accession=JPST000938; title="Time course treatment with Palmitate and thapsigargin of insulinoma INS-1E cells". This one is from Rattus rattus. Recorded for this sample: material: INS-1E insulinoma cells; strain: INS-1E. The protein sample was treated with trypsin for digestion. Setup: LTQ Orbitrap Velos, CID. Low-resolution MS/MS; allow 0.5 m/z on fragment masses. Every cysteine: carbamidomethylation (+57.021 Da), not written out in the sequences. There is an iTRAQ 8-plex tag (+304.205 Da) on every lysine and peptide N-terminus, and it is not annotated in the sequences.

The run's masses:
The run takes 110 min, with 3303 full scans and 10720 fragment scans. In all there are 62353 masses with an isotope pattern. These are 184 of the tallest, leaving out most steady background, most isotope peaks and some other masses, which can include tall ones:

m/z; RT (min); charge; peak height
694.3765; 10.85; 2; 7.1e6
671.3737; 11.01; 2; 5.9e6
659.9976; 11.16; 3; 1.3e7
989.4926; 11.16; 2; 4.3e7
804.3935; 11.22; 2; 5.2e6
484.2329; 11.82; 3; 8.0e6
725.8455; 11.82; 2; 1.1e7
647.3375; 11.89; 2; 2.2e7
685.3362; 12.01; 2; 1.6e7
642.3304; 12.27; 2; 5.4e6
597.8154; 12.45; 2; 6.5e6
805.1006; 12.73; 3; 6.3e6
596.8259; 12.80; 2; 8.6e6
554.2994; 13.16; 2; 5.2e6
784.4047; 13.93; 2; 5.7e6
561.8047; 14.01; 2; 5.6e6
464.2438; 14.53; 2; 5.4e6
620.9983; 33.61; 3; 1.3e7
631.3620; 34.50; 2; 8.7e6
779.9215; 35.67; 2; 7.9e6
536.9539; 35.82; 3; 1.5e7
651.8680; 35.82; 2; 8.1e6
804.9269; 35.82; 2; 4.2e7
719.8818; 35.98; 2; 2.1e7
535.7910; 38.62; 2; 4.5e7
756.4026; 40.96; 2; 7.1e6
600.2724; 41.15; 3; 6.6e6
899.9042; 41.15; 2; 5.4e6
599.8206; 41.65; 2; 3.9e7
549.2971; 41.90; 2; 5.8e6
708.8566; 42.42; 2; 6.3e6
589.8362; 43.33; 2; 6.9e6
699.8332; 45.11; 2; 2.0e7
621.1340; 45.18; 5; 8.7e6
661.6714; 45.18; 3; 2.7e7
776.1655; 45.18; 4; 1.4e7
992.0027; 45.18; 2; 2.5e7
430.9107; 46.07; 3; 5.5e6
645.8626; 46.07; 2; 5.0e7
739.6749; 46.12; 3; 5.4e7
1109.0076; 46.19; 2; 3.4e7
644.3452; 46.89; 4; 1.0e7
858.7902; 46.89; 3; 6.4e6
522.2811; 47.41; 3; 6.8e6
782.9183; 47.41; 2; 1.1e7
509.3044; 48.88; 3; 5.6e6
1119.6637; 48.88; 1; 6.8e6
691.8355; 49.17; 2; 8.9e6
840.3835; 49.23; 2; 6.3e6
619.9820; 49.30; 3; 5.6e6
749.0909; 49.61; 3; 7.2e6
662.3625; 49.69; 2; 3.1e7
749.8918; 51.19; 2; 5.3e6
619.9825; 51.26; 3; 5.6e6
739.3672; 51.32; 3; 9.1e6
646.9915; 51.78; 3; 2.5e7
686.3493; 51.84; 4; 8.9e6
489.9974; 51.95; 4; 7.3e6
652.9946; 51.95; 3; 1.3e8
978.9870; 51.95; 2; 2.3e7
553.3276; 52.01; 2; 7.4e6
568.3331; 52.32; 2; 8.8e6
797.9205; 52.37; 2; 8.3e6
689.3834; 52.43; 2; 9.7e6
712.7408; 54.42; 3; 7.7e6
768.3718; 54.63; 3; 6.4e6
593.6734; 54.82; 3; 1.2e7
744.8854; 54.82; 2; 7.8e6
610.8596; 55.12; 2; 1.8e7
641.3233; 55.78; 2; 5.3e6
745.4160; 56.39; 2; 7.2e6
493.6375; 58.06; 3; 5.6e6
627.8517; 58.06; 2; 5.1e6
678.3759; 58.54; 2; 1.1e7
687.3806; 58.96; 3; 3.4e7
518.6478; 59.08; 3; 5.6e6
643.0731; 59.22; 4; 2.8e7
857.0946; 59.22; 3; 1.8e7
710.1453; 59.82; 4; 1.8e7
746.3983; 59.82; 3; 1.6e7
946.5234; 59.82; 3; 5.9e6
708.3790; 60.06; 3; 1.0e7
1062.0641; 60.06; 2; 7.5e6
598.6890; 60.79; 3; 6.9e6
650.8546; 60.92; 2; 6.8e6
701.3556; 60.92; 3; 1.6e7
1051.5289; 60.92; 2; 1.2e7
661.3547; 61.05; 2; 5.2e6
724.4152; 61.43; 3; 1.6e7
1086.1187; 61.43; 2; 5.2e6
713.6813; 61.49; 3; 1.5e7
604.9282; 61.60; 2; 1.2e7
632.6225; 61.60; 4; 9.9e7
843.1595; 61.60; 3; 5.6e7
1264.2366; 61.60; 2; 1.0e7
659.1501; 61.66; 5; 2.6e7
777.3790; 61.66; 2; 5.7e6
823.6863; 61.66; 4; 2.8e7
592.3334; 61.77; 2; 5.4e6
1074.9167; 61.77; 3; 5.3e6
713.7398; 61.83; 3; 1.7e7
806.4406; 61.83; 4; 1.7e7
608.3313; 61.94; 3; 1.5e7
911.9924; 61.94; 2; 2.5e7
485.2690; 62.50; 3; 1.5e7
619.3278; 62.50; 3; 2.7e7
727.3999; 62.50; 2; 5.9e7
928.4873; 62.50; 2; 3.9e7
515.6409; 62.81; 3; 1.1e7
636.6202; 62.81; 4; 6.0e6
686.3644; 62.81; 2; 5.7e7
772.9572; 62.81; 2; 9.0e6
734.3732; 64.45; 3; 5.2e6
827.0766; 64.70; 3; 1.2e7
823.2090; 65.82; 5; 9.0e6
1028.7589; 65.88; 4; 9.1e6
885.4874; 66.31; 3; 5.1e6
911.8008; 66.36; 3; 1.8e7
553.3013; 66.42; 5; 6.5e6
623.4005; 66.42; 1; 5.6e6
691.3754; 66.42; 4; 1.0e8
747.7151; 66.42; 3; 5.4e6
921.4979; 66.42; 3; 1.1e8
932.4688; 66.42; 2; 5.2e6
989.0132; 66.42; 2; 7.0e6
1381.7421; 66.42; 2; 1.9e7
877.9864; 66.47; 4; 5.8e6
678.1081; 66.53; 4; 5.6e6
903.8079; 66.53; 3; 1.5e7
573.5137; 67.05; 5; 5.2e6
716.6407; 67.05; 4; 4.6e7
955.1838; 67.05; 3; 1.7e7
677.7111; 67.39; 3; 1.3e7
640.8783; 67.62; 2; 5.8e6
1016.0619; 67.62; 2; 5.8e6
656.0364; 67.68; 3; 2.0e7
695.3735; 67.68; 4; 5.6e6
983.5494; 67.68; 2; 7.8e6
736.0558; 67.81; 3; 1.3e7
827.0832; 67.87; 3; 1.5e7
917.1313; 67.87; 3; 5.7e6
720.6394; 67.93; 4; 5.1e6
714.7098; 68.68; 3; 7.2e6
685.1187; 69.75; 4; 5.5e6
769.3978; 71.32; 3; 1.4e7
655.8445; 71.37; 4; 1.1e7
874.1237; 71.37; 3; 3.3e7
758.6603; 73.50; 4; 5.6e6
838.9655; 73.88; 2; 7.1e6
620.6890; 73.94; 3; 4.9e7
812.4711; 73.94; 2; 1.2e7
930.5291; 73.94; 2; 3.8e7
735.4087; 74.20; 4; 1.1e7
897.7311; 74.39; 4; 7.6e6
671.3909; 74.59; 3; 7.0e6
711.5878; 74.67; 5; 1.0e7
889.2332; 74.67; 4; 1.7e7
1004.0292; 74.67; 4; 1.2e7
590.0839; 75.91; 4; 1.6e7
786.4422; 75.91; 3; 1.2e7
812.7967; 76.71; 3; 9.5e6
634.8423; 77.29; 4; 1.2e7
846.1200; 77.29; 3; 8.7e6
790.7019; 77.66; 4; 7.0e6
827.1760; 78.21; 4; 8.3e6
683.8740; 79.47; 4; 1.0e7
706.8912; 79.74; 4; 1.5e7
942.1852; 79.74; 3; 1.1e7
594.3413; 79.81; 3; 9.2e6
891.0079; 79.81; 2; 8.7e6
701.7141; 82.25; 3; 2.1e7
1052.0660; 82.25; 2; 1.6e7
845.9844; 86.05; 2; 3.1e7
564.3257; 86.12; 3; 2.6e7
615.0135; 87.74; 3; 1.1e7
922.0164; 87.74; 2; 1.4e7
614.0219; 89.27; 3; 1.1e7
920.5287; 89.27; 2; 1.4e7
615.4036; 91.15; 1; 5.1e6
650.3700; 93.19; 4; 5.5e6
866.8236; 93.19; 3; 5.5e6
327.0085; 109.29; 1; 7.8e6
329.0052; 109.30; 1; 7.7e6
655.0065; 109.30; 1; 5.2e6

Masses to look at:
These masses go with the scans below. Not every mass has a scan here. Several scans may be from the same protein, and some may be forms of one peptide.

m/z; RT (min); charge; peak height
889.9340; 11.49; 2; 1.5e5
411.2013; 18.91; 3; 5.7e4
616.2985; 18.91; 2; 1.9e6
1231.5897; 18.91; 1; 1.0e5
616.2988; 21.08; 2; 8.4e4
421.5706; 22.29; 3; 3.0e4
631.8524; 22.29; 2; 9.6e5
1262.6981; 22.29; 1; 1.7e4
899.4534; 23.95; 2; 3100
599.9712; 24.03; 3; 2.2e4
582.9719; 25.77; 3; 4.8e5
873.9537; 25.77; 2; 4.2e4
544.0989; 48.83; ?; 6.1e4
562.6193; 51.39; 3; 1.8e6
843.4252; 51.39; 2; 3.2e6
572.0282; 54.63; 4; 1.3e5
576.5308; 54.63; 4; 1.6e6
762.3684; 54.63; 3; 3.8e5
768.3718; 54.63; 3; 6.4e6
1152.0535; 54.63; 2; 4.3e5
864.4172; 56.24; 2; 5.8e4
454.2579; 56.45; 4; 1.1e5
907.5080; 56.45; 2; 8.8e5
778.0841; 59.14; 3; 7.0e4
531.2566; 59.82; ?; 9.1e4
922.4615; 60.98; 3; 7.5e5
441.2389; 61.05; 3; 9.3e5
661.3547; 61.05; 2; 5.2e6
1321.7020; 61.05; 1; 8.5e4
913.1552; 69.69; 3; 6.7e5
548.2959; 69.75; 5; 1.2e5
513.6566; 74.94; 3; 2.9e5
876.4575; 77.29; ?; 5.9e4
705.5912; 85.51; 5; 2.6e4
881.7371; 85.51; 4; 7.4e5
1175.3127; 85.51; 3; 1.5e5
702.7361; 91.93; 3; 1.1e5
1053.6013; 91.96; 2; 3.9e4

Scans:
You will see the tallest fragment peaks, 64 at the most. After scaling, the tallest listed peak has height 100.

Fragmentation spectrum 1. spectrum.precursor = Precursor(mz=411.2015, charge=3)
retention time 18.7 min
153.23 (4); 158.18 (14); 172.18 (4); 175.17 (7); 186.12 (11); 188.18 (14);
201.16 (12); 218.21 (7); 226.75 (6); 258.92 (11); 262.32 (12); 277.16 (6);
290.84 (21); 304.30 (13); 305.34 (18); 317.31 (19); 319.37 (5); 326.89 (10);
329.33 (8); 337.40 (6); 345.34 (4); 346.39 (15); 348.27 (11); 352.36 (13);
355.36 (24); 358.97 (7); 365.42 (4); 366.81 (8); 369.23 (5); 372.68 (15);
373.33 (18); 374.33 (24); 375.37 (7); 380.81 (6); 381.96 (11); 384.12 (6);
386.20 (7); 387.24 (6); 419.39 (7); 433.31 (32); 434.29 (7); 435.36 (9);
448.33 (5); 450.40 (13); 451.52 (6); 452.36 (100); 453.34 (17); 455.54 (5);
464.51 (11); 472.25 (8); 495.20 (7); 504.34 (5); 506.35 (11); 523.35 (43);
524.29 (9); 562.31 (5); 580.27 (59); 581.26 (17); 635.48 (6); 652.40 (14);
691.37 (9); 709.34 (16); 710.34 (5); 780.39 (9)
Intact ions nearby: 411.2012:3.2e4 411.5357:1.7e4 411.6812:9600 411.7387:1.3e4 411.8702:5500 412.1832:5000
Peptide call: FAEM(ox)EER, 0.99
Assigned peaks:
| m/z | ion |
|---|---|
| 452.36 | b1 |
| 580.27 | y4 |
| 523.35 | b2 |
| 433.31 | y3 |
| 355.36 | y5^2 |
| 290.84 | y4^2 |
| 453.34 | b1+i |
| 581.26 | y4+i |
| 709.34 | y5 |
| 652.40 | b3 |
| 158.18 | y1-NH3 |
| 304.30 | y2 |
| 691.37 | y5-H2O |
| 780.39 | y6 |
| 524.29 | b2+i |
| 434.29 | y3+i |
| 175.17 | y1 |
| 710.34 | y5+i |
| 562.31 | y4-H2O |

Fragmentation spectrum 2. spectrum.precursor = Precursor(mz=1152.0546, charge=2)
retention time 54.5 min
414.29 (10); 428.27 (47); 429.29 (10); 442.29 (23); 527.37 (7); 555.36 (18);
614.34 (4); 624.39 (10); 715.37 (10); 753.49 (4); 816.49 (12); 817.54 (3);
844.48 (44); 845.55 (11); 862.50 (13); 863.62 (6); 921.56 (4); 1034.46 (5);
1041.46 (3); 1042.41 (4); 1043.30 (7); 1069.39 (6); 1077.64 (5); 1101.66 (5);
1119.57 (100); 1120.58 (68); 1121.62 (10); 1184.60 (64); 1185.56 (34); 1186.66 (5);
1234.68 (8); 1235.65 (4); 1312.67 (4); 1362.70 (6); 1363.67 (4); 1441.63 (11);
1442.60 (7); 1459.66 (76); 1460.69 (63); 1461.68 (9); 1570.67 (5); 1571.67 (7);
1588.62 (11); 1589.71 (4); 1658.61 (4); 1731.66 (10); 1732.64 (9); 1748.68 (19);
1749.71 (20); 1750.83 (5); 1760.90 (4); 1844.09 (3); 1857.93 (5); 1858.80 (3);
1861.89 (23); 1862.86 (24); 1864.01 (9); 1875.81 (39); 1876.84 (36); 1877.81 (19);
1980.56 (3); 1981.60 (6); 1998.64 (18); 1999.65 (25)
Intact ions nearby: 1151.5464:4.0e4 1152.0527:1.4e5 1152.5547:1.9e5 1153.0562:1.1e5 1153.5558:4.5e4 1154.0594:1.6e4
Peptide call: HLCEPGADGAETFADGVPR, 0.99
Assigned peaks:
| m/z | ion |
|---|---|
| 1119.57 | y11 |
| 1459.66 | y15 |
| 1120.58 | y11+i |
| 1184.60 | b8 |
| 1460.69 | y15+i |
| 428.27 | y4 |
| 844.48 | b4 |
| 1875.81 | b15 |
| 1876.84 | b15+i |
| 1185.56 | b8+i |
| 1862.86 | y18+i |
| 442.29 | b1 |
| 1861.89 | y18 |
| 1749.71 | y17+i |
| 1748.68 | y17 |
| 555.36 | b2 |
| 862.50 | y8 |
| 816.49 | a4 |
| 845.55 | b4+i |
| 1441.63 | b11 |
| 1588.62 | y16 |
| 414.29 | a1 |
| 715.37 | b3 |
| 429.29 | y4+i |
| 1731.66 | y17-NH3 |
| 1732.64 | y17-NH3+i |
| 1234.68 | y12 |
| 1571.67 | y16-NH3 |
| 527.37 | a2 |
| 1362.70 | y14 |
| 863.62 | y8+i |
| 1857.93 | b15-H2O |
| 1101.66 | y11-H2O |
| 1570.67 | y16-H2O |
| 614.34 | y6 |
| 1235.65 | y12+i |
| 1589.71 | y16+i |
| 1312.67 | b10 |
| 1363.67 | y14+i |
| 1760.90 | b14 |
| 1041.46 | a7 |
| 1858.80 | b15-H2O+i |

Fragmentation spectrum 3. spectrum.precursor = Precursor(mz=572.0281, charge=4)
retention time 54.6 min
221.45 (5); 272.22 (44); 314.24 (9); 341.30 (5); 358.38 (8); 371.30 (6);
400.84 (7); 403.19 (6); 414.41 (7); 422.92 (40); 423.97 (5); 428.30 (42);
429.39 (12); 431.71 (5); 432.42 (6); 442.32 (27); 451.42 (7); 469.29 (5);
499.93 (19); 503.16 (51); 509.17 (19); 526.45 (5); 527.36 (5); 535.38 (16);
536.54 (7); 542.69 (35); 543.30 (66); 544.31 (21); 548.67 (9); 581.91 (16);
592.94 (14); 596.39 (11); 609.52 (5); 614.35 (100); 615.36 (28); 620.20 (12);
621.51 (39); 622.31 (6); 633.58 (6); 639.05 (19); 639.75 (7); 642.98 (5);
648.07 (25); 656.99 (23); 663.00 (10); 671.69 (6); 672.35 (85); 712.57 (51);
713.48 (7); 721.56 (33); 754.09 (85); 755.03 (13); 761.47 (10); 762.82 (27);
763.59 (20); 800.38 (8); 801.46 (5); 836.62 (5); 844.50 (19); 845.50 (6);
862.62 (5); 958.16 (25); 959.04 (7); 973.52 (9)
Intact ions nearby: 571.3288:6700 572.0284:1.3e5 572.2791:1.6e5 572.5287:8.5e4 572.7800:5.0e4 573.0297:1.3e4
Compared with scan 2, the neutral mass is about 18.01 Da lighter. Recurring here: scan 2's b1, b4, y4, y6 and y8.
Peptide call: HLCEPGADGAE(-h2o)TFADGVPR, 0.85; something else, 0.15
Assigned peaks:
| m/z | ion |
|---|---|
| 614.35 | y6 |
| 754.09 | b12-H2O^2 |
| 543.30 | y5 |
| 712.57 | b11^2 |
| 272.22 | y2 |
| 428.30 | y4 |
| 422.92 | b4^2 |
| 621.51 | b9^2 |
| 721.56 | y15^2 |
| 615.36 | y6+i |
| 762.82 | b12^2 |
| 442.32 | b1 |
| 648.07 | b10-H2O^2 |
| 958.16 | b16^2 |
| 656.99 | b10^2 |
| 544.31 | y5+i |
| 499.93 | b6^2 |
| 844.50 | b4 |
| 535.38 | b7^2 |
| 592.94 | b8^2 |
| 429.39 | y4+i |
| 596.39 | y6-H2O |
| 761.47 | y7 |
| 973.52 | y9 |
| 358.38 | b3^2 |
| 371.30 | y3 |
| 836.62 | b13^2 |
| 862.62 | y8 |

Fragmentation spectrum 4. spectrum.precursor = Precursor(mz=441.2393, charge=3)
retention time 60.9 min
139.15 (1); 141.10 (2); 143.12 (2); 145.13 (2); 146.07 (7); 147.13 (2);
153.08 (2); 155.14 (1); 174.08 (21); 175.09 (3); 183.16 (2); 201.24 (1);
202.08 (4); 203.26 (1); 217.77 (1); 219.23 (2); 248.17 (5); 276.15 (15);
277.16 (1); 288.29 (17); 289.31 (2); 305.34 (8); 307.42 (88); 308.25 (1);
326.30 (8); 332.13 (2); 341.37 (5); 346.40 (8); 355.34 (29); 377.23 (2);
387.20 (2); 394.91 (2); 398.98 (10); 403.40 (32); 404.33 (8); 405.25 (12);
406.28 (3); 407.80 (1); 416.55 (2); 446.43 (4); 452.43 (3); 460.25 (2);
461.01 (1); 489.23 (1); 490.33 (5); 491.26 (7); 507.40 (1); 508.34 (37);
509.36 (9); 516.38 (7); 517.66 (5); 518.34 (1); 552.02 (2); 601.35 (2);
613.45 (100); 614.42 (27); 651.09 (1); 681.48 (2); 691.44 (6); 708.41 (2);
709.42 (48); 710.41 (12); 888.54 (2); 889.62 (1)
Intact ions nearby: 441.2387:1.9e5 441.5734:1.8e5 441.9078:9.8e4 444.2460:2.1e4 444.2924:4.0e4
Peptide call: EGW(diox)PLDIR, 0.90
Assigned peaks:
| m/z | ion |
|---|---|
| 613.45 | y5 |
| 307.42 | y5^2 |
| 709.42 | b3 |
| 403.40 | y3 |
| 355.34 | b3^2 |
| 614.42 | y5+i |
| 288.29 | y2 |
| 710.41 | b3+i |
| 404.33 | y3+i |
| 516.38 | y4 |
| 491.26 | b2 |
| 691.44 | b3-H2O |
| 394.91 | b4-H2O^2 |
| 888.54 | y7 |
| 889.62 | y7+i |

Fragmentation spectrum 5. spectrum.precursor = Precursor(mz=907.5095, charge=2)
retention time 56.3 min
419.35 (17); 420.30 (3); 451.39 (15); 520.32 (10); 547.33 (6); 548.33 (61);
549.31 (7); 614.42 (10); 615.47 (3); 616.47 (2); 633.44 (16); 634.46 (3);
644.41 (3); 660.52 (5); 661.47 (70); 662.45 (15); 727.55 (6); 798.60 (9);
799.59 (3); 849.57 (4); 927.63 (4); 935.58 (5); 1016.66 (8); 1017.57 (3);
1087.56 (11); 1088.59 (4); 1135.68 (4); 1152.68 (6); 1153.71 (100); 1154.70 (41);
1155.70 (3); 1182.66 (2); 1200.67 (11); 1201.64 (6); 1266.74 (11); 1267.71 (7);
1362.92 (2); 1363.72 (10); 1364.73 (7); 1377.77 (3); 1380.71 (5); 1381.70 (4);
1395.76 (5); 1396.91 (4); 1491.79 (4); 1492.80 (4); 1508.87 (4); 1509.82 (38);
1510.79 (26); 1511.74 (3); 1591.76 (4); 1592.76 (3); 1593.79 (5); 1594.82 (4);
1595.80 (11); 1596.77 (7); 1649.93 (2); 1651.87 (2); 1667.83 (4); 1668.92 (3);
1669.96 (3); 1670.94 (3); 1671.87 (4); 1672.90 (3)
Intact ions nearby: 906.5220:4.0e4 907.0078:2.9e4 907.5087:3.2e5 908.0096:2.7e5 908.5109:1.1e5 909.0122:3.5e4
Peptide call: NEIPEEALYK, 0.99
Assigned peaks:
| m/z | ion |
|---|---|
| 1153.71 | y7 |
| 661.47 | b3 |
| 548.33 | b2 |
| 1154.70 | y7+i |
| 419.35 | b1 |
| 633.44 | a3 |
| 451.39 | y1 |
| 662.45 | b3+i |
| 1200.67 | b8 |
| 1266.74 | y8 |
| 1087.56 | b7 |
| 1363.72 | b9 |
| 614.42 | y2 |
| 520.32 | a2 |
| 798.60 | y4 |
| 1016.66 | b6 |
| 1267.71 | y8+i |
| 1364.73 | b9+i |
| 549.31 | b2+i |
| 1201.64 | b8+i |
| 727.55 | y3 |
| 1395.76 | y9 |
| 927.63 | y5 |
| 1396.91 | y9+i |
| 1135.68 | y7-H2O |
| 1088.59 | b7+i |
| 799.59 | y4+i |
| 644.41 | b3-NH3 |
| 1377.77 | y9-H2O |
| 420.30 | b1+i |
| 615.47 | y2+i |
| 1017.57 | b6+i |
| 1182.66 | b8-H2O |

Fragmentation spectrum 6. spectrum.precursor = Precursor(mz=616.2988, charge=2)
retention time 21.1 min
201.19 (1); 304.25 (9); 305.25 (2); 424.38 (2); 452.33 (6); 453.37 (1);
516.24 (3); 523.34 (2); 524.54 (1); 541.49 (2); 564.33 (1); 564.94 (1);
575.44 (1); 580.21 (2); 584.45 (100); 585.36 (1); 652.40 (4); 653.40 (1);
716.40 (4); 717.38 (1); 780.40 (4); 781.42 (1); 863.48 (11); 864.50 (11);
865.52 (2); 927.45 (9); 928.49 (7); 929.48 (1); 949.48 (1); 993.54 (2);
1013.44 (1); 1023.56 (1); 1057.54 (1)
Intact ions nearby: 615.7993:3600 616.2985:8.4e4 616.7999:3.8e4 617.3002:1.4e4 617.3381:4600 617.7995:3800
Same neutral mass as scan 1, at another charge, but 2 min later. The peaks in common include that scan's b1, b2, b3, y2 and y6.
Peptide call: FAEM(ox)EER, 0.90
Assigned peaks:
| m/z | ion |
|---|---|
| 304.25 | y2 |
| 928.49 | b5 |
| 452.33 | b1 |
| 780.40 | y6 |
| 652.40 | b3 |
| 523.34 | b2 |
| 1057.54 | b6 |
| 929.48 | b5+i |
| 453.37 | b1+i |
| 653.40 | b3+i |

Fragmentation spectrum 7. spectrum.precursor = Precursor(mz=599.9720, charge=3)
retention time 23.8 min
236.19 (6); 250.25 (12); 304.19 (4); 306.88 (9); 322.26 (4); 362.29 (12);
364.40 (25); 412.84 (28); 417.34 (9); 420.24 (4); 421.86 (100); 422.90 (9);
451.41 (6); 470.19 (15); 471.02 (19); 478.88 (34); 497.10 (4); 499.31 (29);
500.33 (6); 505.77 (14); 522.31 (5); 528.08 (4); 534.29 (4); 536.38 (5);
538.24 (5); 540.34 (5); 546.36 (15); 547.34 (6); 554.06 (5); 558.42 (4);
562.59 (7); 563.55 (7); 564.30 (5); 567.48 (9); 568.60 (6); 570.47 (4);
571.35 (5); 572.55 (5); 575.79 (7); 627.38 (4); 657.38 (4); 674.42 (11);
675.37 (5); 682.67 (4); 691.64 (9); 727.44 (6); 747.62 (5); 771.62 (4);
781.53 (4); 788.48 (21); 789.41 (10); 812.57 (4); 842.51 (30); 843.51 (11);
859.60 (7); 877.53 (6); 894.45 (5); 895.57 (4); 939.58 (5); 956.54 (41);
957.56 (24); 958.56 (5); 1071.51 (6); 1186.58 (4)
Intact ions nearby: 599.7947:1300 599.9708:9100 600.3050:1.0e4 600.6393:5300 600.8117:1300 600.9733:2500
Peptide call: GHLDDPANQEIER, 0.99
Assigned peaks:
| m/z | ion |
|---|---|
| 421.86 | b5^2 |
| 956.54 | y8 |
| 478.88 | y8^2 |
| 842.51 | b5 |
| 499.31 | b2 |
| 364.40 | b4^2 |
| 957.56 | y8+i |
| 788.48 | y6 |
| 546.36 | y4 |
| 505.77 | b7^2 |
| 250.25 | b2^2 |
| 362.29 | b1 |
| 843.51 | b5+i |
| 674.42 | y5 |
| 789.41 | y6+i |
| 691.64 | b10^2 |
| 306.88 | b3^2 |
| 417.34 | y3 |
| 859.60 | y7 |
| 500.33 | b2+i |
| 547.34 | y4+i |
| 727.44 | b4 |
| 1071.51 | y9 |
| 675.37 | y5+i |
| 536.38 | y9^2 |
| 939.58 | b6 |
| 812.57 | b12^2 |
| 657.38 | y5-NH3 |
| 304.19 | y2 |
| 1186.58 | y10 |

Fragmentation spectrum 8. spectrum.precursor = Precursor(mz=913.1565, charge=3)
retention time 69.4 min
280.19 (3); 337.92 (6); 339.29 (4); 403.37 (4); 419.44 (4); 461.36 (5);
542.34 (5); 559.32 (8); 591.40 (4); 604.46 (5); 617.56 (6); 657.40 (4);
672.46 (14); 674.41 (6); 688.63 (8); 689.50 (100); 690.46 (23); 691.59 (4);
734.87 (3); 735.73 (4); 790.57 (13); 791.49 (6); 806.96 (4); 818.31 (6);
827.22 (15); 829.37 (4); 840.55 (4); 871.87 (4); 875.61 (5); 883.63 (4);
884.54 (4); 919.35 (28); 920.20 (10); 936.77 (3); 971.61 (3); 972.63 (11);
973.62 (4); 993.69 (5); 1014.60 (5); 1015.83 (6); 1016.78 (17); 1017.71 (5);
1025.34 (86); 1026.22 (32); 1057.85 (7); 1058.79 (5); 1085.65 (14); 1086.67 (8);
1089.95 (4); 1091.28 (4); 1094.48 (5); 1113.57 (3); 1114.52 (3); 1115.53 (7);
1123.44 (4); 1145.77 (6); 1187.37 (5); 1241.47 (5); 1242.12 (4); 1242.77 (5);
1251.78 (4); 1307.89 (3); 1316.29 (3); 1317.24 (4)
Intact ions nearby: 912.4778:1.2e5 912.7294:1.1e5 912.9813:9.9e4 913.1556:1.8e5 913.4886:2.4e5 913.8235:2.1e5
Peptide call: RLDPDAIPSPIQVIEDDRNNR, 0.50; RIDPDAIPSPIQVIEDDRNNR, 0.50
The sequence fits with Ile and with Leu.
Assigned peaks (top candidate):
| m/z | ion |
|---|---|
| 689.50 | b3 |
| 1025.34 | y18^2 |
| 919.35 | y16^2 |
| 690.46 | b3+i |
| 1016.78 | y18-NH3^2 |
| 827.22 | y14^2 |
| 1085.65 | b7 |
| 672.46 | b3-NH3 |
| 972.63 | b6 |
| 559.32 | y4 |
| 1086.67 | b7+i |
| 674.41 | y5 |
| 542.34 | y4-NH3 |
| 461.36 | b1 |
| 1251.78 | b9-H2O |
| 403.37 | y3 |
| 657.40 | y5-NH3 |
| 973.62 | b6+i |
| 734.87 | y12^2 |
| 1113.57 | y9-NH3 |
| 280.19 | y4^2 |

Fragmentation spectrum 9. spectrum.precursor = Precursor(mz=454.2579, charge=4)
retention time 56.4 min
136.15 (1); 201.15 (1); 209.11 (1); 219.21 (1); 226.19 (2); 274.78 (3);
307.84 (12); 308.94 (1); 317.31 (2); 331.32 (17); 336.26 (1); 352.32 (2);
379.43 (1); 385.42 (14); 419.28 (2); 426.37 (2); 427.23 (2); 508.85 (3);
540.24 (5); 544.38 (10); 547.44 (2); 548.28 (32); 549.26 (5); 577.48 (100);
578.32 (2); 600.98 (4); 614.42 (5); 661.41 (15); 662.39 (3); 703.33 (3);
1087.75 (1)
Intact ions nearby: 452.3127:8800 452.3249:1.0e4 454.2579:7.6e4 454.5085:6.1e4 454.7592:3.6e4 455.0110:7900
The same neutral mass as scan 5, at another charge and at about the same time. The peaks in common include scan 5's b1, b2, b3 and y2.
Peptide call: NEIPEEALYK, 0.99
Assigned peaks:
| m/z | ion |
|---|---|
| 577.48 | y7^2 |
| 548.28 | b2 |
| 331.32 | b3^2 |
| 661.41 | b3 |
| 307.84 | y2^2 |
| 544.38 | b7^2 |
| 614.42 | y2 |
| 549.26 | b2+i |
| 600.98 | b8^2 |
| 274.78 | b2^2 |
| 662.39 | b3+i |
| 508.85 | b6^2 |
| 419.28 | b1 |

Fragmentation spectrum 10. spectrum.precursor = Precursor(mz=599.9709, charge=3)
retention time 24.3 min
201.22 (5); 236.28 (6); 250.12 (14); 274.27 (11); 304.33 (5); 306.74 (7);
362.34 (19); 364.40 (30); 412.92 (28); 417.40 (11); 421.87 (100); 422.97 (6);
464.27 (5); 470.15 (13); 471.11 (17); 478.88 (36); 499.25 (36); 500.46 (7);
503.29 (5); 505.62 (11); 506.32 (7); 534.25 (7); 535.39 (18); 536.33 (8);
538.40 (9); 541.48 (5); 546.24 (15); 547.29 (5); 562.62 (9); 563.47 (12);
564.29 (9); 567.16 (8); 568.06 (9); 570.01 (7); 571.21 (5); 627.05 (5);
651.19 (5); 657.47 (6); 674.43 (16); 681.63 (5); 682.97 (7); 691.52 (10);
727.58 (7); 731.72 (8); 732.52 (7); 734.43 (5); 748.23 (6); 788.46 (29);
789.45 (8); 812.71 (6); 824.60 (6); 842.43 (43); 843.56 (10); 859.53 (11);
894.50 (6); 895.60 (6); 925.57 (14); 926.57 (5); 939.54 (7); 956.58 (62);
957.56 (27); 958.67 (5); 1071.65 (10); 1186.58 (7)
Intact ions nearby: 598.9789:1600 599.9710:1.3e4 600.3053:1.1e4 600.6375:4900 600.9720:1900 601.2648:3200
The same precursor as scan 7. The peaks in common include scan 7's y4, y5, y6, y7, y8, y8^2, y9 and y10.
Peptide call: GHLDDPANQEIER, 0.99
Assigned peaks:
| m/z | ion |
|---|---|
| 421.87 | b5^2 |
| 956.58 | y8 |
| 842.43 | b5 |
| 478.88 | y8^2 |
| 499.25 | b2 |
| 364.40 | b4^2 |
| 788.46 | y6 |
| 957.56 | y8+i |
| 362.34 | b1 |
| 674.43 | y5 |
| 546.24 | y4 |
| 250.12 | b2^2 |
| 417.40 | y3 |
| 859.53 | y7 |
| 691.52 | b10^2 |
| 843.56 | b5+i |
| 1071.65 | y9 |
| 789.45 | y6+i |
| 727.58 | b4 |
| 1186.58 | y10 |
| 306.74 | b3^2 |
| 939.54 | b6 |
| 812.71 | b12^2 |
| 657.47 | y5-NH3 |
| 824.60 | b5-H2O |
| 304.33 | y2 |
| 627.05 | b9^2 |
| 547.29 | y4+i |

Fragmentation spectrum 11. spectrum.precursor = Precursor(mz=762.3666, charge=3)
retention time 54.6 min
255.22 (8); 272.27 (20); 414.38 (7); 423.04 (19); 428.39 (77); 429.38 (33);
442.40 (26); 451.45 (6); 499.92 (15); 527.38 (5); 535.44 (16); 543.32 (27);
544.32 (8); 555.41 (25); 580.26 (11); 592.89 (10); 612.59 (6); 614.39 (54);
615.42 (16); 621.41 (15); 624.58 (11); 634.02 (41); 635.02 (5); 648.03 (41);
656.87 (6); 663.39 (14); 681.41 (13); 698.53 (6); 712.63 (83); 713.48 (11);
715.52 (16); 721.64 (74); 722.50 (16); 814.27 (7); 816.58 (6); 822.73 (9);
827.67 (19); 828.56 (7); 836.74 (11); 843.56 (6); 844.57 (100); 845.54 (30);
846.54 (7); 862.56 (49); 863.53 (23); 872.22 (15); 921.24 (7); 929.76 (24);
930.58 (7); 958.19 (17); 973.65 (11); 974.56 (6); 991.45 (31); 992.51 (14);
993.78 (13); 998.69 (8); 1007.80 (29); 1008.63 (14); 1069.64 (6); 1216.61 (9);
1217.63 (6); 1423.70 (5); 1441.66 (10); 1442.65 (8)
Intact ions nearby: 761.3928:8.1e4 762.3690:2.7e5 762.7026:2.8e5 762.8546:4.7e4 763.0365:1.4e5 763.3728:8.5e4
Peptide call: HLCEPGAD(-h2o)GAETFADGVPR, 0.50; HLCEPGADGAE(-h2o)TFADGVPR, 0.20; something else, 0.30
The doubt is over which residue is modified.
Assigned peaks (top candidate):
| m/z | ion |
|---|---|
| 844.57 | b4 |
| 712.63 | b11^2 |
| 428.39 | y4 |
| 721.64 | y15^2 |
| 614.39 | y6 |
| 862.56 | y8 |
| 648.03 | b10^2 |
| 991.45 | y9 |
| 1007.80 | b17^2 |
| 543.32 | y5 |
| 442.40 | b1 |
| 555.41 | b2 |
| 929.76 | b15^2 |
| 863.53 | y8+i |
| 272.27 | y2 |
| 423.04 | b4^2 |
| 827.67 | b13-H2O^2 |
| 958.19 | b16^2 |
| 535.44 | b7^2 |
| 615.42 | y6+i |
| 715.52 | b3 |
| 499.92 | b6^2 |
| 872.22 | b14^2 |
| 992.51 | y9+i |
| 836.74 | b13^2 |
| 1441.66 | y15 |
| 1216.61 | y12 |
| 544.32 | y5+i |
| 998.69 | b6 or b17-H2O^2 |
| 1442.65 | y15+i |
| 255.22 | y2-NH3 |
| 414.38 | a1 |
| 816.58 | a4 |
| 1217.63 | y12+i |
| 1069.64 | b7 |
| 612.59 | b9^2 |
| 527.38 | a2 |
| 1423.70 | b11 |

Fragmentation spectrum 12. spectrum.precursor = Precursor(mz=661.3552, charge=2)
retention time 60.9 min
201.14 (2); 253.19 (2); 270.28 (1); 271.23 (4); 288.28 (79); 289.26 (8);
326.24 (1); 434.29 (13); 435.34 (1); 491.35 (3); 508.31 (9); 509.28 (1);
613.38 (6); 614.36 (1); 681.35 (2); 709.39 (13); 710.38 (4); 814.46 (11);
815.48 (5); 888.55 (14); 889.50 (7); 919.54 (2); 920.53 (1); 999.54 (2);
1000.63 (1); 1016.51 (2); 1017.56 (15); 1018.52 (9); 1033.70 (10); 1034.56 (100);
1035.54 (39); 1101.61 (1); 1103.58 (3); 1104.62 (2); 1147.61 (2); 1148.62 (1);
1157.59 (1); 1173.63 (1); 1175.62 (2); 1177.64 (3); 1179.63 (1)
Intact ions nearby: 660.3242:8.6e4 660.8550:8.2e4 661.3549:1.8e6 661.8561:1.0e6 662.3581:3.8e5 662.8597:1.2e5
Same neutral mass as scan 4, at another charge and at about the same time. The peaks in common include that scan's b2, b3, y2, y5 and y7.
Peptide call: EGW(diox)PLDIR, 0.90
Assigned peaks:
| m/z | ion |
|---|---|
| 1034.56 | b6 |
| 288.28 | y2 |
| 1035.54 | b6+i |
| 1017.56 | b6-NH3 |
| 888.55 | y7 |
| 709.39 | b3 |
| 434.29 | b1 |
| 814.46 | y6-NH3 |
| 1018.52 | b6-NH3+i |
| 889.50 | y7+i |
| 613.38 | y5 |
| 815.48 | y6-NH3+i |
| 271.23 | y2-NH3 |
| 710.38 | b3+i |
| 491.35 | b2 |
| 681.35 | a3 |
| 1147.61 | b7 |
| 919.54 | b5 |
| 1016.51 | b6-H2O |
| 435.34 | b1+i |
| 920.53 | b5+i |
| 614.36 | y5+i |
| 1148.62 | b7+i |
| 270.28 | y2-H2O |

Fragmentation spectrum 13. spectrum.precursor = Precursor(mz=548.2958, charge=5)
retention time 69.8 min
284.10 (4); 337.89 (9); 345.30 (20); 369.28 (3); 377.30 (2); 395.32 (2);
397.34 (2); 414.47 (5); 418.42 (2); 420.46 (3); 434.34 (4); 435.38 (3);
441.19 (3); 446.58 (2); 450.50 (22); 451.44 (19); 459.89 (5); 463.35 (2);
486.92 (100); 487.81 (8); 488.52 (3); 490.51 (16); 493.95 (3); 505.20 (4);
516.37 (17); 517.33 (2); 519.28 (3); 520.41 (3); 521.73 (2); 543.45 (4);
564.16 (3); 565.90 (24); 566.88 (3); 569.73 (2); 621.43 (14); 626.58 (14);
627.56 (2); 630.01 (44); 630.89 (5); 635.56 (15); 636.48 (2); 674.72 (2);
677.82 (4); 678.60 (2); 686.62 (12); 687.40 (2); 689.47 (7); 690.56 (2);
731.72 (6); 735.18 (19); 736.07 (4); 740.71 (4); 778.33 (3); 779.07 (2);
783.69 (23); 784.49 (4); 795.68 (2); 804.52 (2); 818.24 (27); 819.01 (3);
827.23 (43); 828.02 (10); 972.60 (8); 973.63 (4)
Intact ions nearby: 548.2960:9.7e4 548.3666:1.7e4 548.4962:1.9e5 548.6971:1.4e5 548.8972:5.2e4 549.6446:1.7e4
Peptide call: RLDPDAIPSPIQVIEDDRNNR, 0.50; RIDPDAIPSPIQVIEDDRNNR, 0.50
The sequence fits with Ile and with Leu.
Assigned peaks (top candidate):
| m/z | ion |
|---|---|
| 486.92 | b6^2 |
| 630.01 | y10^2 |
| 827.23 | y14^2 |
| 565.90 | y9^2 |
| 345.30 | b3^2 |
| 735.18 | y12^2 |
| 516.37 | y8^2 |
| 490.51 | y12^3 |
| 635.56 | b9^2 |
| 686.62 | y11^2 |
| 337.89 | y5^2 |
| 972.60 | b6 |
| 689.47 | b3 |
| 973.63 | b6+i |
| 804.52 | b12^2 |
| 690.56 | b3+i |

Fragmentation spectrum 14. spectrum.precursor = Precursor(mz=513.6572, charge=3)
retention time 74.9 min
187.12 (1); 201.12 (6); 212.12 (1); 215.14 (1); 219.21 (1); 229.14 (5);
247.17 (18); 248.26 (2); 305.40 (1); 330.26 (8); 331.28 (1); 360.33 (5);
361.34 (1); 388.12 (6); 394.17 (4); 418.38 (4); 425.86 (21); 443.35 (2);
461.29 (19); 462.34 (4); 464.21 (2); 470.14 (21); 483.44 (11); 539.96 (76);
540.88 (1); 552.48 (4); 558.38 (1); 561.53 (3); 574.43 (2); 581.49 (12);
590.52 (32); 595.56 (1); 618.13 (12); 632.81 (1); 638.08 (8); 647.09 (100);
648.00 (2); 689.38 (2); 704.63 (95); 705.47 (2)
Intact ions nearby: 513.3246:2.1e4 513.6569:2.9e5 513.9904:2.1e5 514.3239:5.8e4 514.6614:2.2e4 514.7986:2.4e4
Peptide call: LKDITLDI, 0.50; LKDLTLDI, 0.50
The sequence fits with Ile and with Leu.
Assigned peaks (top candidate):
| m/z | ion |
|---|---|
| 647.09 | b6^2 |
| 704.63 | b7^2 |
| 539.96 | b4^2 |
| 590.52 | b5^2 |
| 425.86 | b2^2 |
| 461.29 | y4 |
| 247.17 | y2 |
| 581.49 | b5-H2O^2 |
| 483.44 | b3^2 |
| 638.08 | b6-H2O^2 |
| 360.33 | y3 |
| 229.14 | y2-H2O |
| 418.38 | b1 |
| 462.34 | y4+i |
| 552.48 | y7-H2O^2 |
| 561.53 | y7^2 |
| 443.35 | y4-H2O |
| 689.38 | y6 |
| 361.34 | y3+i |

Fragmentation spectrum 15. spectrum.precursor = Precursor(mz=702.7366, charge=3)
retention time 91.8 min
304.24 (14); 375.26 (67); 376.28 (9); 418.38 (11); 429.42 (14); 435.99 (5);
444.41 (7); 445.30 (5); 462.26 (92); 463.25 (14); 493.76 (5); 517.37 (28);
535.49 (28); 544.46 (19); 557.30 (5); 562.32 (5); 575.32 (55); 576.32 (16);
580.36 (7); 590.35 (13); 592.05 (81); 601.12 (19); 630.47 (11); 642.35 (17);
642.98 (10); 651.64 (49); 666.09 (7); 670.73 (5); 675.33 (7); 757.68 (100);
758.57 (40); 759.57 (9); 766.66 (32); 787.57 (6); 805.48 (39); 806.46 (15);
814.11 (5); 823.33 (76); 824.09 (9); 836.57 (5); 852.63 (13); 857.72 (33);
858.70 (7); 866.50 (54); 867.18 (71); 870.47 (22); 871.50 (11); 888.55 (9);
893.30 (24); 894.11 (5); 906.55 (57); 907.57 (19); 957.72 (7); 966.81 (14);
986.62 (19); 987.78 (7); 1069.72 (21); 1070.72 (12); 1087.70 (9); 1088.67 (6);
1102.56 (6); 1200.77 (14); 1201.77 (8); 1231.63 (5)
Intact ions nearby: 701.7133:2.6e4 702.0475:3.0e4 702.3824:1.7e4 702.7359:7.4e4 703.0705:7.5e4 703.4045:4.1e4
Peptide call: LVLQVETLTTELSAER, 0.99
Assigned peaks:
| m/z | ion |
|---|---|
| 757.68 | b11-H2O^2 |
| 462.26 | y4 |
| 592.05 | b8-H2O^2 |
| 823.33 | b12^2 |
| 375.26 | y3 |
| 906.55 | y8 |
| 575.32 | y5 |
| 866.50 | b13^2 |
| 651.64 | b9^2 |
| 805.48 | y7 |
| 857.72 | b5 or b13-H2O^2 |
| 766.66 | b11^2 |
| 517.37 | b2 |
| 893.30 | b14-H2O^2 |
| 1069.72 | b7-H2O |
| 907.57 | y8+i |
| 601.12 | b8^2 |
| 544.46 | b7^2 |
| 986.62 | b6 |
| 576.32 | y5+i |
| 806.46 | y7+i |
| 304.24 | y2 |
| 1200.77 | b8 |
| 463.25 | y4+i |
| 429.42 | b5^2 |
| 966.81 | b15^2 |
| 630.47 | b3 |
| 418.38 | b1 |
| 1087.70 | b7 |
| 376.28 | y3+i |
| 1201.77 | b8+i |
| 666.09 | y12-H2O^2 |
| 987.78 | b6+i |
| 957.72 | b15-H2O^2 |
| 1088.67 | b7+i |
| 1102.56 | y10-H2O |
| 557.30 | y5-H2O |
| 1231.63 | y11-H2O |
| 814.11 | b12-H2O^2 |

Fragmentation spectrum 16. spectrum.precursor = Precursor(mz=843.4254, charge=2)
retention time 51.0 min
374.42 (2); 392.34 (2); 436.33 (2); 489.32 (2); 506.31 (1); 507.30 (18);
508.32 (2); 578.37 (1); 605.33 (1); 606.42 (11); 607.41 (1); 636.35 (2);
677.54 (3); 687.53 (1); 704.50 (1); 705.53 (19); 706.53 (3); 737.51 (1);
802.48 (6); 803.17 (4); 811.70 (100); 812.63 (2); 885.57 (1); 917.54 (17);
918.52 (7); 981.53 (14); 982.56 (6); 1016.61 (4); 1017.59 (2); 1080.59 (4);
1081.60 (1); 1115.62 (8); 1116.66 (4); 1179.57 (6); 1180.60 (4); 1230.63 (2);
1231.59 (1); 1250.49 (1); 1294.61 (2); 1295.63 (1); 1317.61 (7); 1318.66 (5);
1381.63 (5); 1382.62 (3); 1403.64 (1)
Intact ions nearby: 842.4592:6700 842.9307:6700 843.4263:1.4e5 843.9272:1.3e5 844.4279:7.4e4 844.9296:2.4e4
Peptide call: SDVVPM(ox)TAENFR, 0.99
Assigned peaks:
| m/z | ion |
|---|---|
| 705.53 | b4 |
| 507.30 | b2 |
| 981.53 | y8 |
| 606.42 | b3 |
| 1179.57 | y10 |
| 982.56 | y8+i |
| 802.48 | b5 |
| 1180.60 | y10+i |
| 1080.59 | y9 |
| 706.53 | b4+i |
| 677.54 | a4 |
| 436.33 | y3 |
| 508.32 | b2+i |
| 392.34 | b1 |
| 489.32 | b2-H2O |
| 636.35 | y5 |
| 607.41 | b3+i |
| 1081.60 | y9+i |
| 578.37 | a3 |

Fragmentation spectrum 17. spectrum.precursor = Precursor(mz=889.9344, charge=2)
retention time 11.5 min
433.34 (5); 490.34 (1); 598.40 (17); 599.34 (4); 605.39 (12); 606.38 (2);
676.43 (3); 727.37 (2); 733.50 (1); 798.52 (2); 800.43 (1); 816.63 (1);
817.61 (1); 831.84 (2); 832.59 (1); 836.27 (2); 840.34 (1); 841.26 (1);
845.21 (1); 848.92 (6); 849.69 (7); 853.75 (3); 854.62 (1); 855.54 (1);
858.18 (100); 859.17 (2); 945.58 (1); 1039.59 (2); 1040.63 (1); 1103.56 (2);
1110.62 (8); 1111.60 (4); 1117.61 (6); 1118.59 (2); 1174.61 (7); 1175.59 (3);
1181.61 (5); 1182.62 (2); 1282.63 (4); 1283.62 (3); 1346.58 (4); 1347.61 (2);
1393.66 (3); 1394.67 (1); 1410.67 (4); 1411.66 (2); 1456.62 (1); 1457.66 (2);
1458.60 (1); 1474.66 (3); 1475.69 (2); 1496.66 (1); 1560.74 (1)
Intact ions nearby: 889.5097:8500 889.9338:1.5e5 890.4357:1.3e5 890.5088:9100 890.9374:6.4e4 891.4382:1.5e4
Peptide call: QGDAGTM(ox)AEPASAPR, 0.99
Assigned peaks:
| m/z | ion |
|---|---|
| 598.40 | y6 |
| 605.39 | b3 |
| 1174.61 | y12 |
| 1181.61 | b9 |
| 433.34 | b1 |
| 1346.58 | y14 |
| 599.34 | y6+i |
| 1175.59 | y12+i |
| 676.43 | b4 |
| 1347.61 | y14+i |
| 798.52 | y8 |
| 1182.62 | b9+i |
| 606.38 | b3+i |
| 490.34 | b2 |

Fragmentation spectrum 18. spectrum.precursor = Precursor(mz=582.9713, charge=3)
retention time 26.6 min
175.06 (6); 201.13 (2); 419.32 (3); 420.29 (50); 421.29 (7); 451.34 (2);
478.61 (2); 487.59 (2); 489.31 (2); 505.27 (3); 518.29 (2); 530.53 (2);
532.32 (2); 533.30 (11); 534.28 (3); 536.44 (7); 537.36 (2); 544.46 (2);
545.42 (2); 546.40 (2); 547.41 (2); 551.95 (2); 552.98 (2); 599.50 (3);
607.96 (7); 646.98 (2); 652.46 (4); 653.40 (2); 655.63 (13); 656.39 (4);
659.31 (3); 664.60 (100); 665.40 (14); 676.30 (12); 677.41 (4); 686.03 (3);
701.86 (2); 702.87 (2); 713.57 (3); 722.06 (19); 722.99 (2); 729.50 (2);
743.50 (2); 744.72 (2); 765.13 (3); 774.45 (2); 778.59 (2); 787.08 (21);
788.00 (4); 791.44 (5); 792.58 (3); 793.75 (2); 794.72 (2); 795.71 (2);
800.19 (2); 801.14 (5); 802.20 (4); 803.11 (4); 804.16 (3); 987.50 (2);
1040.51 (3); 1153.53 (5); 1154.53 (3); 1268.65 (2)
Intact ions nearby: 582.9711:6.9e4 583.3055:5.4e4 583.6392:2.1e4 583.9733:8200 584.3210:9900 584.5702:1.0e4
Peptide call: DLPLGRDNGQSDR, 0.99
Assigned peaks:
| m/z | ion |
|---|---|
| 664.60 | y12^2 |
| 420.29 | b1 |
| 787.08 | b12^2 |
| 655.63 | y12-H2O^2 |
| 676.30 | y6 |
| 533.30 | b2 |
| 607.96 | y11^2 |
| 421.29 | b1+i |
| 536.44 | b7^2 |
| 175.06 | y1 |
| 791.44 | y7 |
| 677.41 | y6+i |
| 686.03 | b10^2 |
| 659.31 | y6-NH3 |
| 534.28 | b2+i |
| 505.27 | y4 |
| 743.50 | b4 |

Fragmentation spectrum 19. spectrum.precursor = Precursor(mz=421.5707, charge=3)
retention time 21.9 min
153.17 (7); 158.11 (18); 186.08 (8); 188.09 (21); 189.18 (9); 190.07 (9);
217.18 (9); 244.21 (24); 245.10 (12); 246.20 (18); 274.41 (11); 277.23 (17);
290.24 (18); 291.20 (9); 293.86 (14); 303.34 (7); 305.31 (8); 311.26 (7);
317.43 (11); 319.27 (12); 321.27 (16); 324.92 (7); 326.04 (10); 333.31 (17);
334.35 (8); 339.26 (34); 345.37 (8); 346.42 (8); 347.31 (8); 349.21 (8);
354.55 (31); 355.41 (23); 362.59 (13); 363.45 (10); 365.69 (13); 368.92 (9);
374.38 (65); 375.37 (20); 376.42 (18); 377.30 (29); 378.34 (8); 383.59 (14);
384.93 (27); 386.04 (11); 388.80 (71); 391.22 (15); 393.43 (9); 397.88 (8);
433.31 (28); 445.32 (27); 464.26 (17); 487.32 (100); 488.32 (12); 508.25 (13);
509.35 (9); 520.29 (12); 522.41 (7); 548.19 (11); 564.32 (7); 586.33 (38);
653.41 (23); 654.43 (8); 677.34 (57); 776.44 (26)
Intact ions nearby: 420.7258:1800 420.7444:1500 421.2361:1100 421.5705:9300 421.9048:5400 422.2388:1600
Peptide call: QDEVLQAR, 0.99
Assigned peaks:
| m/z | ion |
|---|---|
| 487.32 | y4 |
| 388.80 | b4^2 |
| 374.38 | y3 |
| 677.34 | b3 |
| 586.33 | y5 |
| 339.26 | b3^2 |
| 433.31 | b1 |
| 445.32 | b5^2 |
| 776.44 | b4 |
| 244.21 | y4^2 |
| 375.37 | y3+i |
| 158.11 | y1-NH3 |
| 246.20 | y2 |
| 293.86 | y5^2 |
| 520.29 | a2 |
| 488.32 | y4+i |

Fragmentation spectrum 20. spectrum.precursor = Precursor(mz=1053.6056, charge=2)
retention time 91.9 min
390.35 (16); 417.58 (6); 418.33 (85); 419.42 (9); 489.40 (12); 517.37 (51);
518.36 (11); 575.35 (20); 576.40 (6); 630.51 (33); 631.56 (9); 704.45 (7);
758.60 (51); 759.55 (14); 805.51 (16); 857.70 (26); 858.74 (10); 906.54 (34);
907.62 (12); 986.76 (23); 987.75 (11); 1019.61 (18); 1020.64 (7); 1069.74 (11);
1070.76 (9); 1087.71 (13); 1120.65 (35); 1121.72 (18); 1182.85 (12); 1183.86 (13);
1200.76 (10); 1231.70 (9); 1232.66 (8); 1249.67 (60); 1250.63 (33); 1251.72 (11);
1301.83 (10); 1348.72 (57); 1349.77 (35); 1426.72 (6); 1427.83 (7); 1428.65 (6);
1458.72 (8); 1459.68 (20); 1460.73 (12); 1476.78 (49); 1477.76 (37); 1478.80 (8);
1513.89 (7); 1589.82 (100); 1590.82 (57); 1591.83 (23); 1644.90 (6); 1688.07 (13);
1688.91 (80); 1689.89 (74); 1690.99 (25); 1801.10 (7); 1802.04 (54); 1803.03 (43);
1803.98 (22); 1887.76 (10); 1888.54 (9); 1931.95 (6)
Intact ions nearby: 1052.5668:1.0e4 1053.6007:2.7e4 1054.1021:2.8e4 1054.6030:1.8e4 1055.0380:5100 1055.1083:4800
The same neutral mass as scan 15, at another charge and at about the same time. Shared peaks include scan 15's b2, b3, b6, b7, b8, y5, y7 and y8.
Peptide call: LVLQVETLTTELSAER, 0.90
Assigned peaks:
| m/z | ion |
|---|---|
| 1589.82 | y14 |
| 418.33 | b1 |
| 1688.91 | y15 |
| 1689.89 | y15+i |
| 1249.67 | y11 |
| 1348.72 | y12 |
| 1590.82 | y14+i |
| 758.60 | b4 |
| 517.37 | b2 |
| 1476.78 | y13 |
| 1477.76 | y13+i |
| 1120.65 | y10 |
| 1349.77 | y12+i |
| 906.54 | y8 |
| 1250.63 | y11+i |
| 630.51 | b3 |
| 857.70 | b5 |
| 986.76 | b6 |
| 1459.68 | y13-NH3 |
| 575.35 | y5 |
| 1019.61 | y9 |
| 1121.72 | y10+i |
| 805.51 | y7 |
| 390.35 | a1 |
| 759.55 | b4+i |
| 1087.71 | b7 |
| 1182.85 | b8-H2O |
| 489.40 | a2 |
| 1460.73 | y13-NH3+i |
| 907.62 | y8+i |
| 518.36 | b2+i |
| 987.75 | b6+i |
| 1069.74 | b7-H2O |
| 1200.76 | b8 |
| 858.74 | b5+i |
| 1301.83 | b9 |
| 1231.70 | y11-H2O |
| 631.56 | b3+i |
| 419.42 | b1+i |
| 1458.72 | y13-H2O |
| 704.45 | y6 |
| 1020.64 | y9+i |
| 1513.89 | b11-H2O |
| 1931.95 | b15 |
| 1644.90 | b12 |
| 576.40 | y5+i |

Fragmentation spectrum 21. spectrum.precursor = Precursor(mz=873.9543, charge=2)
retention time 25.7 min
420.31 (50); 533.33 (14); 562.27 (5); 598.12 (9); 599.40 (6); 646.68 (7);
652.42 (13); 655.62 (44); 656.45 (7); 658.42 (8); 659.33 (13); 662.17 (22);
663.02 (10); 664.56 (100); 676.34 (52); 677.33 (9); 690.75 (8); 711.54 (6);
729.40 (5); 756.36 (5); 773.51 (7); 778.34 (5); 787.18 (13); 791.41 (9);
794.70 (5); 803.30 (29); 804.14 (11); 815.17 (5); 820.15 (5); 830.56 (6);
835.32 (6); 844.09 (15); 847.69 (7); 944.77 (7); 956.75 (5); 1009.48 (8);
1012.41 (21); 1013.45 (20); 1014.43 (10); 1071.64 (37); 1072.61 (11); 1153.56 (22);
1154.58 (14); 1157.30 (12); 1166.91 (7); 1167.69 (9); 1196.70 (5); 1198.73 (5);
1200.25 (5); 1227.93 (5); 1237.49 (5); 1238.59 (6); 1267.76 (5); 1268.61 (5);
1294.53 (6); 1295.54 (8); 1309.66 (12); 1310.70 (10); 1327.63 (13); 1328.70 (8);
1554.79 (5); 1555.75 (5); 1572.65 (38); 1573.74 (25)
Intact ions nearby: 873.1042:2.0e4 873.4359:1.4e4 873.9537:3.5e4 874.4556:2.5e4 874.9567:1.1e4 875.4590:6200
The same neutral mass as scan 18, in a different charge state. The peaks in common include that scan's b1, b2, b12^2, y6, y7 and y12^2.
Peptide call: DLPLGRDNGQSDR, 0.99
Assigned peaks:
| m/z | ion |
|---|---|
| 664.56 | y12^2 |
| 676.34 | y6 |
| 420.31 | b1 |
| 655.62 | y12-H2O^2 |
| 1572.65 | b12 |
| 1071.64 | b7 |
| 1573.74 | b12+i |
| 533.33 | b2 |
| 787.18 | b12^2 |
| 659.33 | y6-NH3 |
| 1327.63 | y12 |
| 1309.66 | y12-H2O |
| 1072.61 | b7+i |
| 677.33 | y6+i |
| 1167.69 | b8-H2O |
| 791.41 | y7 |
| 1328.70 | y12+i |
| 1196.70 | y11-H2O |
| 1555.75 | b12-NH3 |
| 562.27 | y5 |
| 729.40 | b11^2 |
| 1554.79 | b12-H2O |

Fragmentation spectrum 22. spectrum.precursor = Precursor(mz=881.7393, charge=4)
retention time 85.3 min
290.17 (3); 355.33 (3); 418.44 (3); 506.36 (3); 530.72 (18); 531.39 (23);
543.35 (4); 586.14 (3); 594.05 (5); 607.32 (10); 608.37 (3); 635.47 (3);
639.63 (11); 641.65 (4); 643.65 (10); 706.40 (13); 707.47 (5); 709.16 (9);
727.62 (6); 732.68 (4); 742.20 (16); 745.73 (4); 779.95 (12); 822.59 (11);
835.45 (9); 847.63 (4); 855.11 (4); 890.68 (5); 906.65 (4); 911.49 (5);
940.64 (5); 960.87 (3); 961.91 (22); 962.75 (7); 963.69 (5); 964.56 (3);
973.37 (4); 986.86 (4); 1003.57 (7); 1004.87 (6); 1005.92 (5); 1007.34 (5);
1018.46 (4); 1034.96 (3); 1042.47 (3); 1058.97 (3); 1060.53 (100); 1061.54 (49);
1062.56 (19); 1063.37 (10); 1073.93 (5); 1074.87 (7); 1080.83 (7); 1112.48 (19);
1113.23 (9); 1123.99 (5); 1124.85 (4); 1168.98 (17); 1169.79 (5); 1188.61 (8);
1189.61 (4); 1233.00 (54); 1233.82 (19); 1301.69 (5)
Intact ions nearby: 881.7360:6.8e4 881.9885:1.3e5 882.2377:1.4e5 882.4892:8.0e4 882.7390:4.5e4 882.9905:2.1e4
Peptide call: LLPVYLNCVLKSDVLQPGAEVTTDDR, 0.99
Assigned peaks:
| m/z | ion |
|---|---|
| 1060.53 | y10 |
| 1233.00 | b16^2 |
| 1061.54 | y10+i |
| 531.39 | b2 |
| 961.91 | b11^2 |
| 1112.48 | b14^2 |
| 530.72 | y10^2 |
| 1168.98 | b15^2 |
| 706.40 | y6 |
| 639.63 | b8^2 |
| 607.32 | y5 |
| 835.45 | y7 |
| 1188.61 | y11 |
| 1074.87 | y17^2 |
| 1003.57 | b6 |
| 727.62 | b4 |
| 1301.69 | y12 |
| 707.47 | y6+i |
| 890.68 | b5 |
| 1189.61 | y11+i |
| 290.17 | y2 |
| 608.37 | y5+i |
| 1042.47 | y10-H2O |
| 506.36 | y4 |

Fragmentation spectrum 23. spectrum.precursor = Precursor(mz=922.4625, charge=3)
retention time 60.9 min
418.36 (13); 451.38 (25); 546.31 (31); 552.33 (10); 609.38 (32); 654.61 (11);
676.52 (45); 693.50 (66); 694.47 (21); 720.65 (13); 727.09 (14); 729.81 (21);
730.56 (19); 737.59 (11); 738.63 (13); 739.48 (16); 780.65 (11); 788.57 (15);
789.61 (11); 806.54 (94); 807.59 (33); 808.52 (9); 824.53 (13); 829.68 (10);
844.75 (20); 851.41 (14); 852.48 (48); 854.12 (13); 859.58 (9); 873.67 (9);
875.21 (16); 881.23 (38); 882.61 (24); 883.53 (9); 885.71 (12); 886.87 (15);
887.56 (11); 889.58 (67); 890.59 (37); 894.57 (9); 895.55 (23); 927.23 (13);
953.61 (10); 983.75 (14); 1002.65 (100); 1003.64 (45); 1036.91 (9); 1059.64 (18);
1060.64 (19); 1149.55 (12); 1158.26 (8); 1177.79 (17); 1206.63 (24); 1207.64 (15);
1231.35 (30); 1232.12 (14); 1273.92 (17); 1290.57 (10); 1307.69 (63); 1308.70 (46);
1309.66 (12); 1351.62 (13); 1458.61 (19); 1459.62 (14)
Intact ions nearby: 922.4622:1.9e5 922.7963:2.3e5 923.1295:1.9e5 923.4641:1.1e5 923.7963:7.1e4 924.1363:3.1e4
Peptide call: IAPHIVYCSITGYGQTGPM(ox)SHR, 0.30; something else, 0.70
Assigned peaks:
| m/z | ion |
|---|---|
| 1307.69 | y12 |
| 1308.70 | y12+i |
| 546.31 | y4 |
| 1206.63 | y11 |
| 1207.64 | y11+i |
| 418.36 | b1 |
| 1149.55 | y10 |
| 654.61 | y12^2 |
| 780.65 | b11^2 |

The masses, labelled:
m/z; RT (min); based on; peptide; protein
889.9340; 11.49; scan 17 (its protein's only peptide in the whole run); QGDAGTM(ox)AEPASAPR; Uncharacterized protein C9orf40 homolog (Q66H24) (rests on one peptide)
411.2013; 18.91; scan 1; FAEM(ox)EER; Chd4
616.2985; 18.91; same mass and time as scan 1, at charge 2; FAEM(ox)EER; Chd4
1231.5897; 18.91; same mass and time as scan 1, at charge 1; FAEM(ox)EER; Chd4
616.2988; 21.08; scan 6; FAEM(ox)EER; Chd4
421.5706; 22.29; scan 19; QDEVLQAR; Myh14
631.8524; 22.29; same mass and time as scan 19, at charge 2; QDEVLQAR; Myh14
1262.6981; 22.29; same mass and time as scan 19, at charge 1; QDEVLQAR; Myh14
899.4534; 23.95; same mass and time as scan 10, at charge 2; GHLDDPANQEIER; Aco2
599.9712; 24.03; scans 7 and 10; GHLDDPANQEIER; Aco2
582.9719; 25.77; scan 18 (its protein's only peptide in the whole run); DLPLGRDNGQSDR; Crmp1 (rests on one peptide)
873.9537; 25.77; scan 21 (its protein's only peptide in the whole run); DLPLGRDNGQSDR; Crmp1 (rests on one peptide)
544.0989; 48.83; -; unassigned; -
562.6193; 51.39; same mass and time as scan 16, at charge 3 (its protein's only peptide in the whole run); SDVVPM(ox)TAENFR; Ppie (rests on one peptide)
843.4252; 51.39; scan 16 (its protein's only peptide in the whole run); SDVVPM(ox)TAENFR; Ppie (rests on one peptide)
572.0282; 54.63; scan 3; HLCEPGADGAE(-h2o)TFADGVPR; Chd4
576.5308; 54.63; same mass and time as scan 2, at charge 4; HLCEPGADGAETFADGVPR; Chd4
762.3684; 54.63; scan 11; HLCEPGAD(-h2o)GAETFADGVPR (only a guess); Chd4, if the peptide is right
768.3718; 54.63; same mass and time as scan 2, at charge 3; HLCEPGADGAETFADGVPR; Chd4
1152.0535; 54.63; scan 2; HLCEPGADGAETFADGVPR; Chd4
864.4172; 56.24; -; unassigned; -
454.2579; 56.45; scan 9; NEIPEEALYK; Atp2b1
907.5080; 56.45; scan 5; NEIPEEALYK; Atp2b1
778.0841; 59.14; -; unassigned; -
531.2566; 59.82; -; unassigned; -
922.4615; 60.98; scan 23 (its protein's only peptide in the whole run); IAPHIVYCSITGYGQTGPM(ox)SHR (only a guess); Sugct, if the peptide is right (rests on one peptide)
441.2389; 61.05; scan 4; EGW(diox)PLDIR; Aco2
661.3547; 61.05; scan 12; EGW(diox)PLDIR; Aco2
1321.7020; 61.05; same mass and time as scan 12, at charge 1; EGW(diox)PLDIR; Aco2
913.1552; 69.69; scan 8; RLDPDAIPSPIQVIEDDRNNR (I or L uncertain); Sec24c
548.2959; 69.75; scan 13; RLDPDAIPSPIQVIEDDRNNR (I or L uncertain); Sec24c
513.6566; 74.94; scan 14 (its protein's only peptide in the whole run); LKDITLDI (I or L uncertain); RNA ligase 1 (Q6AXM9) (rests on one peptide)
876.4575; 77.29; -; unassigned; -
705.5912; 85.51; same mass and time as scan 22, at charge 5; LLPVYLNCVLKSDVLQPGAEVTTDDR; Sec24c
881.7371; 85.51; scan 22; LLPVYLNCVLKSDVLQPGAEVTTDDR; Sec24c
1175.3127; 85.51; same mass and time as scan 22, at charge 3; LLPVYLNCVLKSDVLQPGAEVTTDDR; Sec24c
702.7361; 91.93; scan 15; LVLQVETLTTELSAER; Myh14
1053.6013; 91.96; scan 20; LVLQVETLTTELSAER; Myh14

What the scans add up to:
- Scans 1, 2, 3 and 6: 2 peptides of Chromodomain-helicase-DNA-binding protein 4 (Chd4, E9PU01, Rattus norvegicus). These scans cover residues 605-611 and 1466-1484 of its 1928 residues. Scan 11 may belong here too.
- Scans 4, 7, 10 and 12: 2 peptides of Aconitate hydratase, mitochondrial (Aco2, Q9ER34, Rattus norvegicus). These scans cover residues 72-84 and 371-378 of its 780 residues.
- Scans 8, 13 and 22: 2 peptides of SEC24 homolog C, COPII coat complex component (Sec24c, A0A0G2K626, Rattus norvegicus). These scans cover residues 344-364 and 927-952 of its 1118 residues.
- Scans 15, 19 and 20: 2 peptides of Myosin heavy chain 14 (Myh14, A0A8I6A9A3, Rattus norvegicus). These scans cover residues 912-919 and 1824-1839 of its 2041 residues.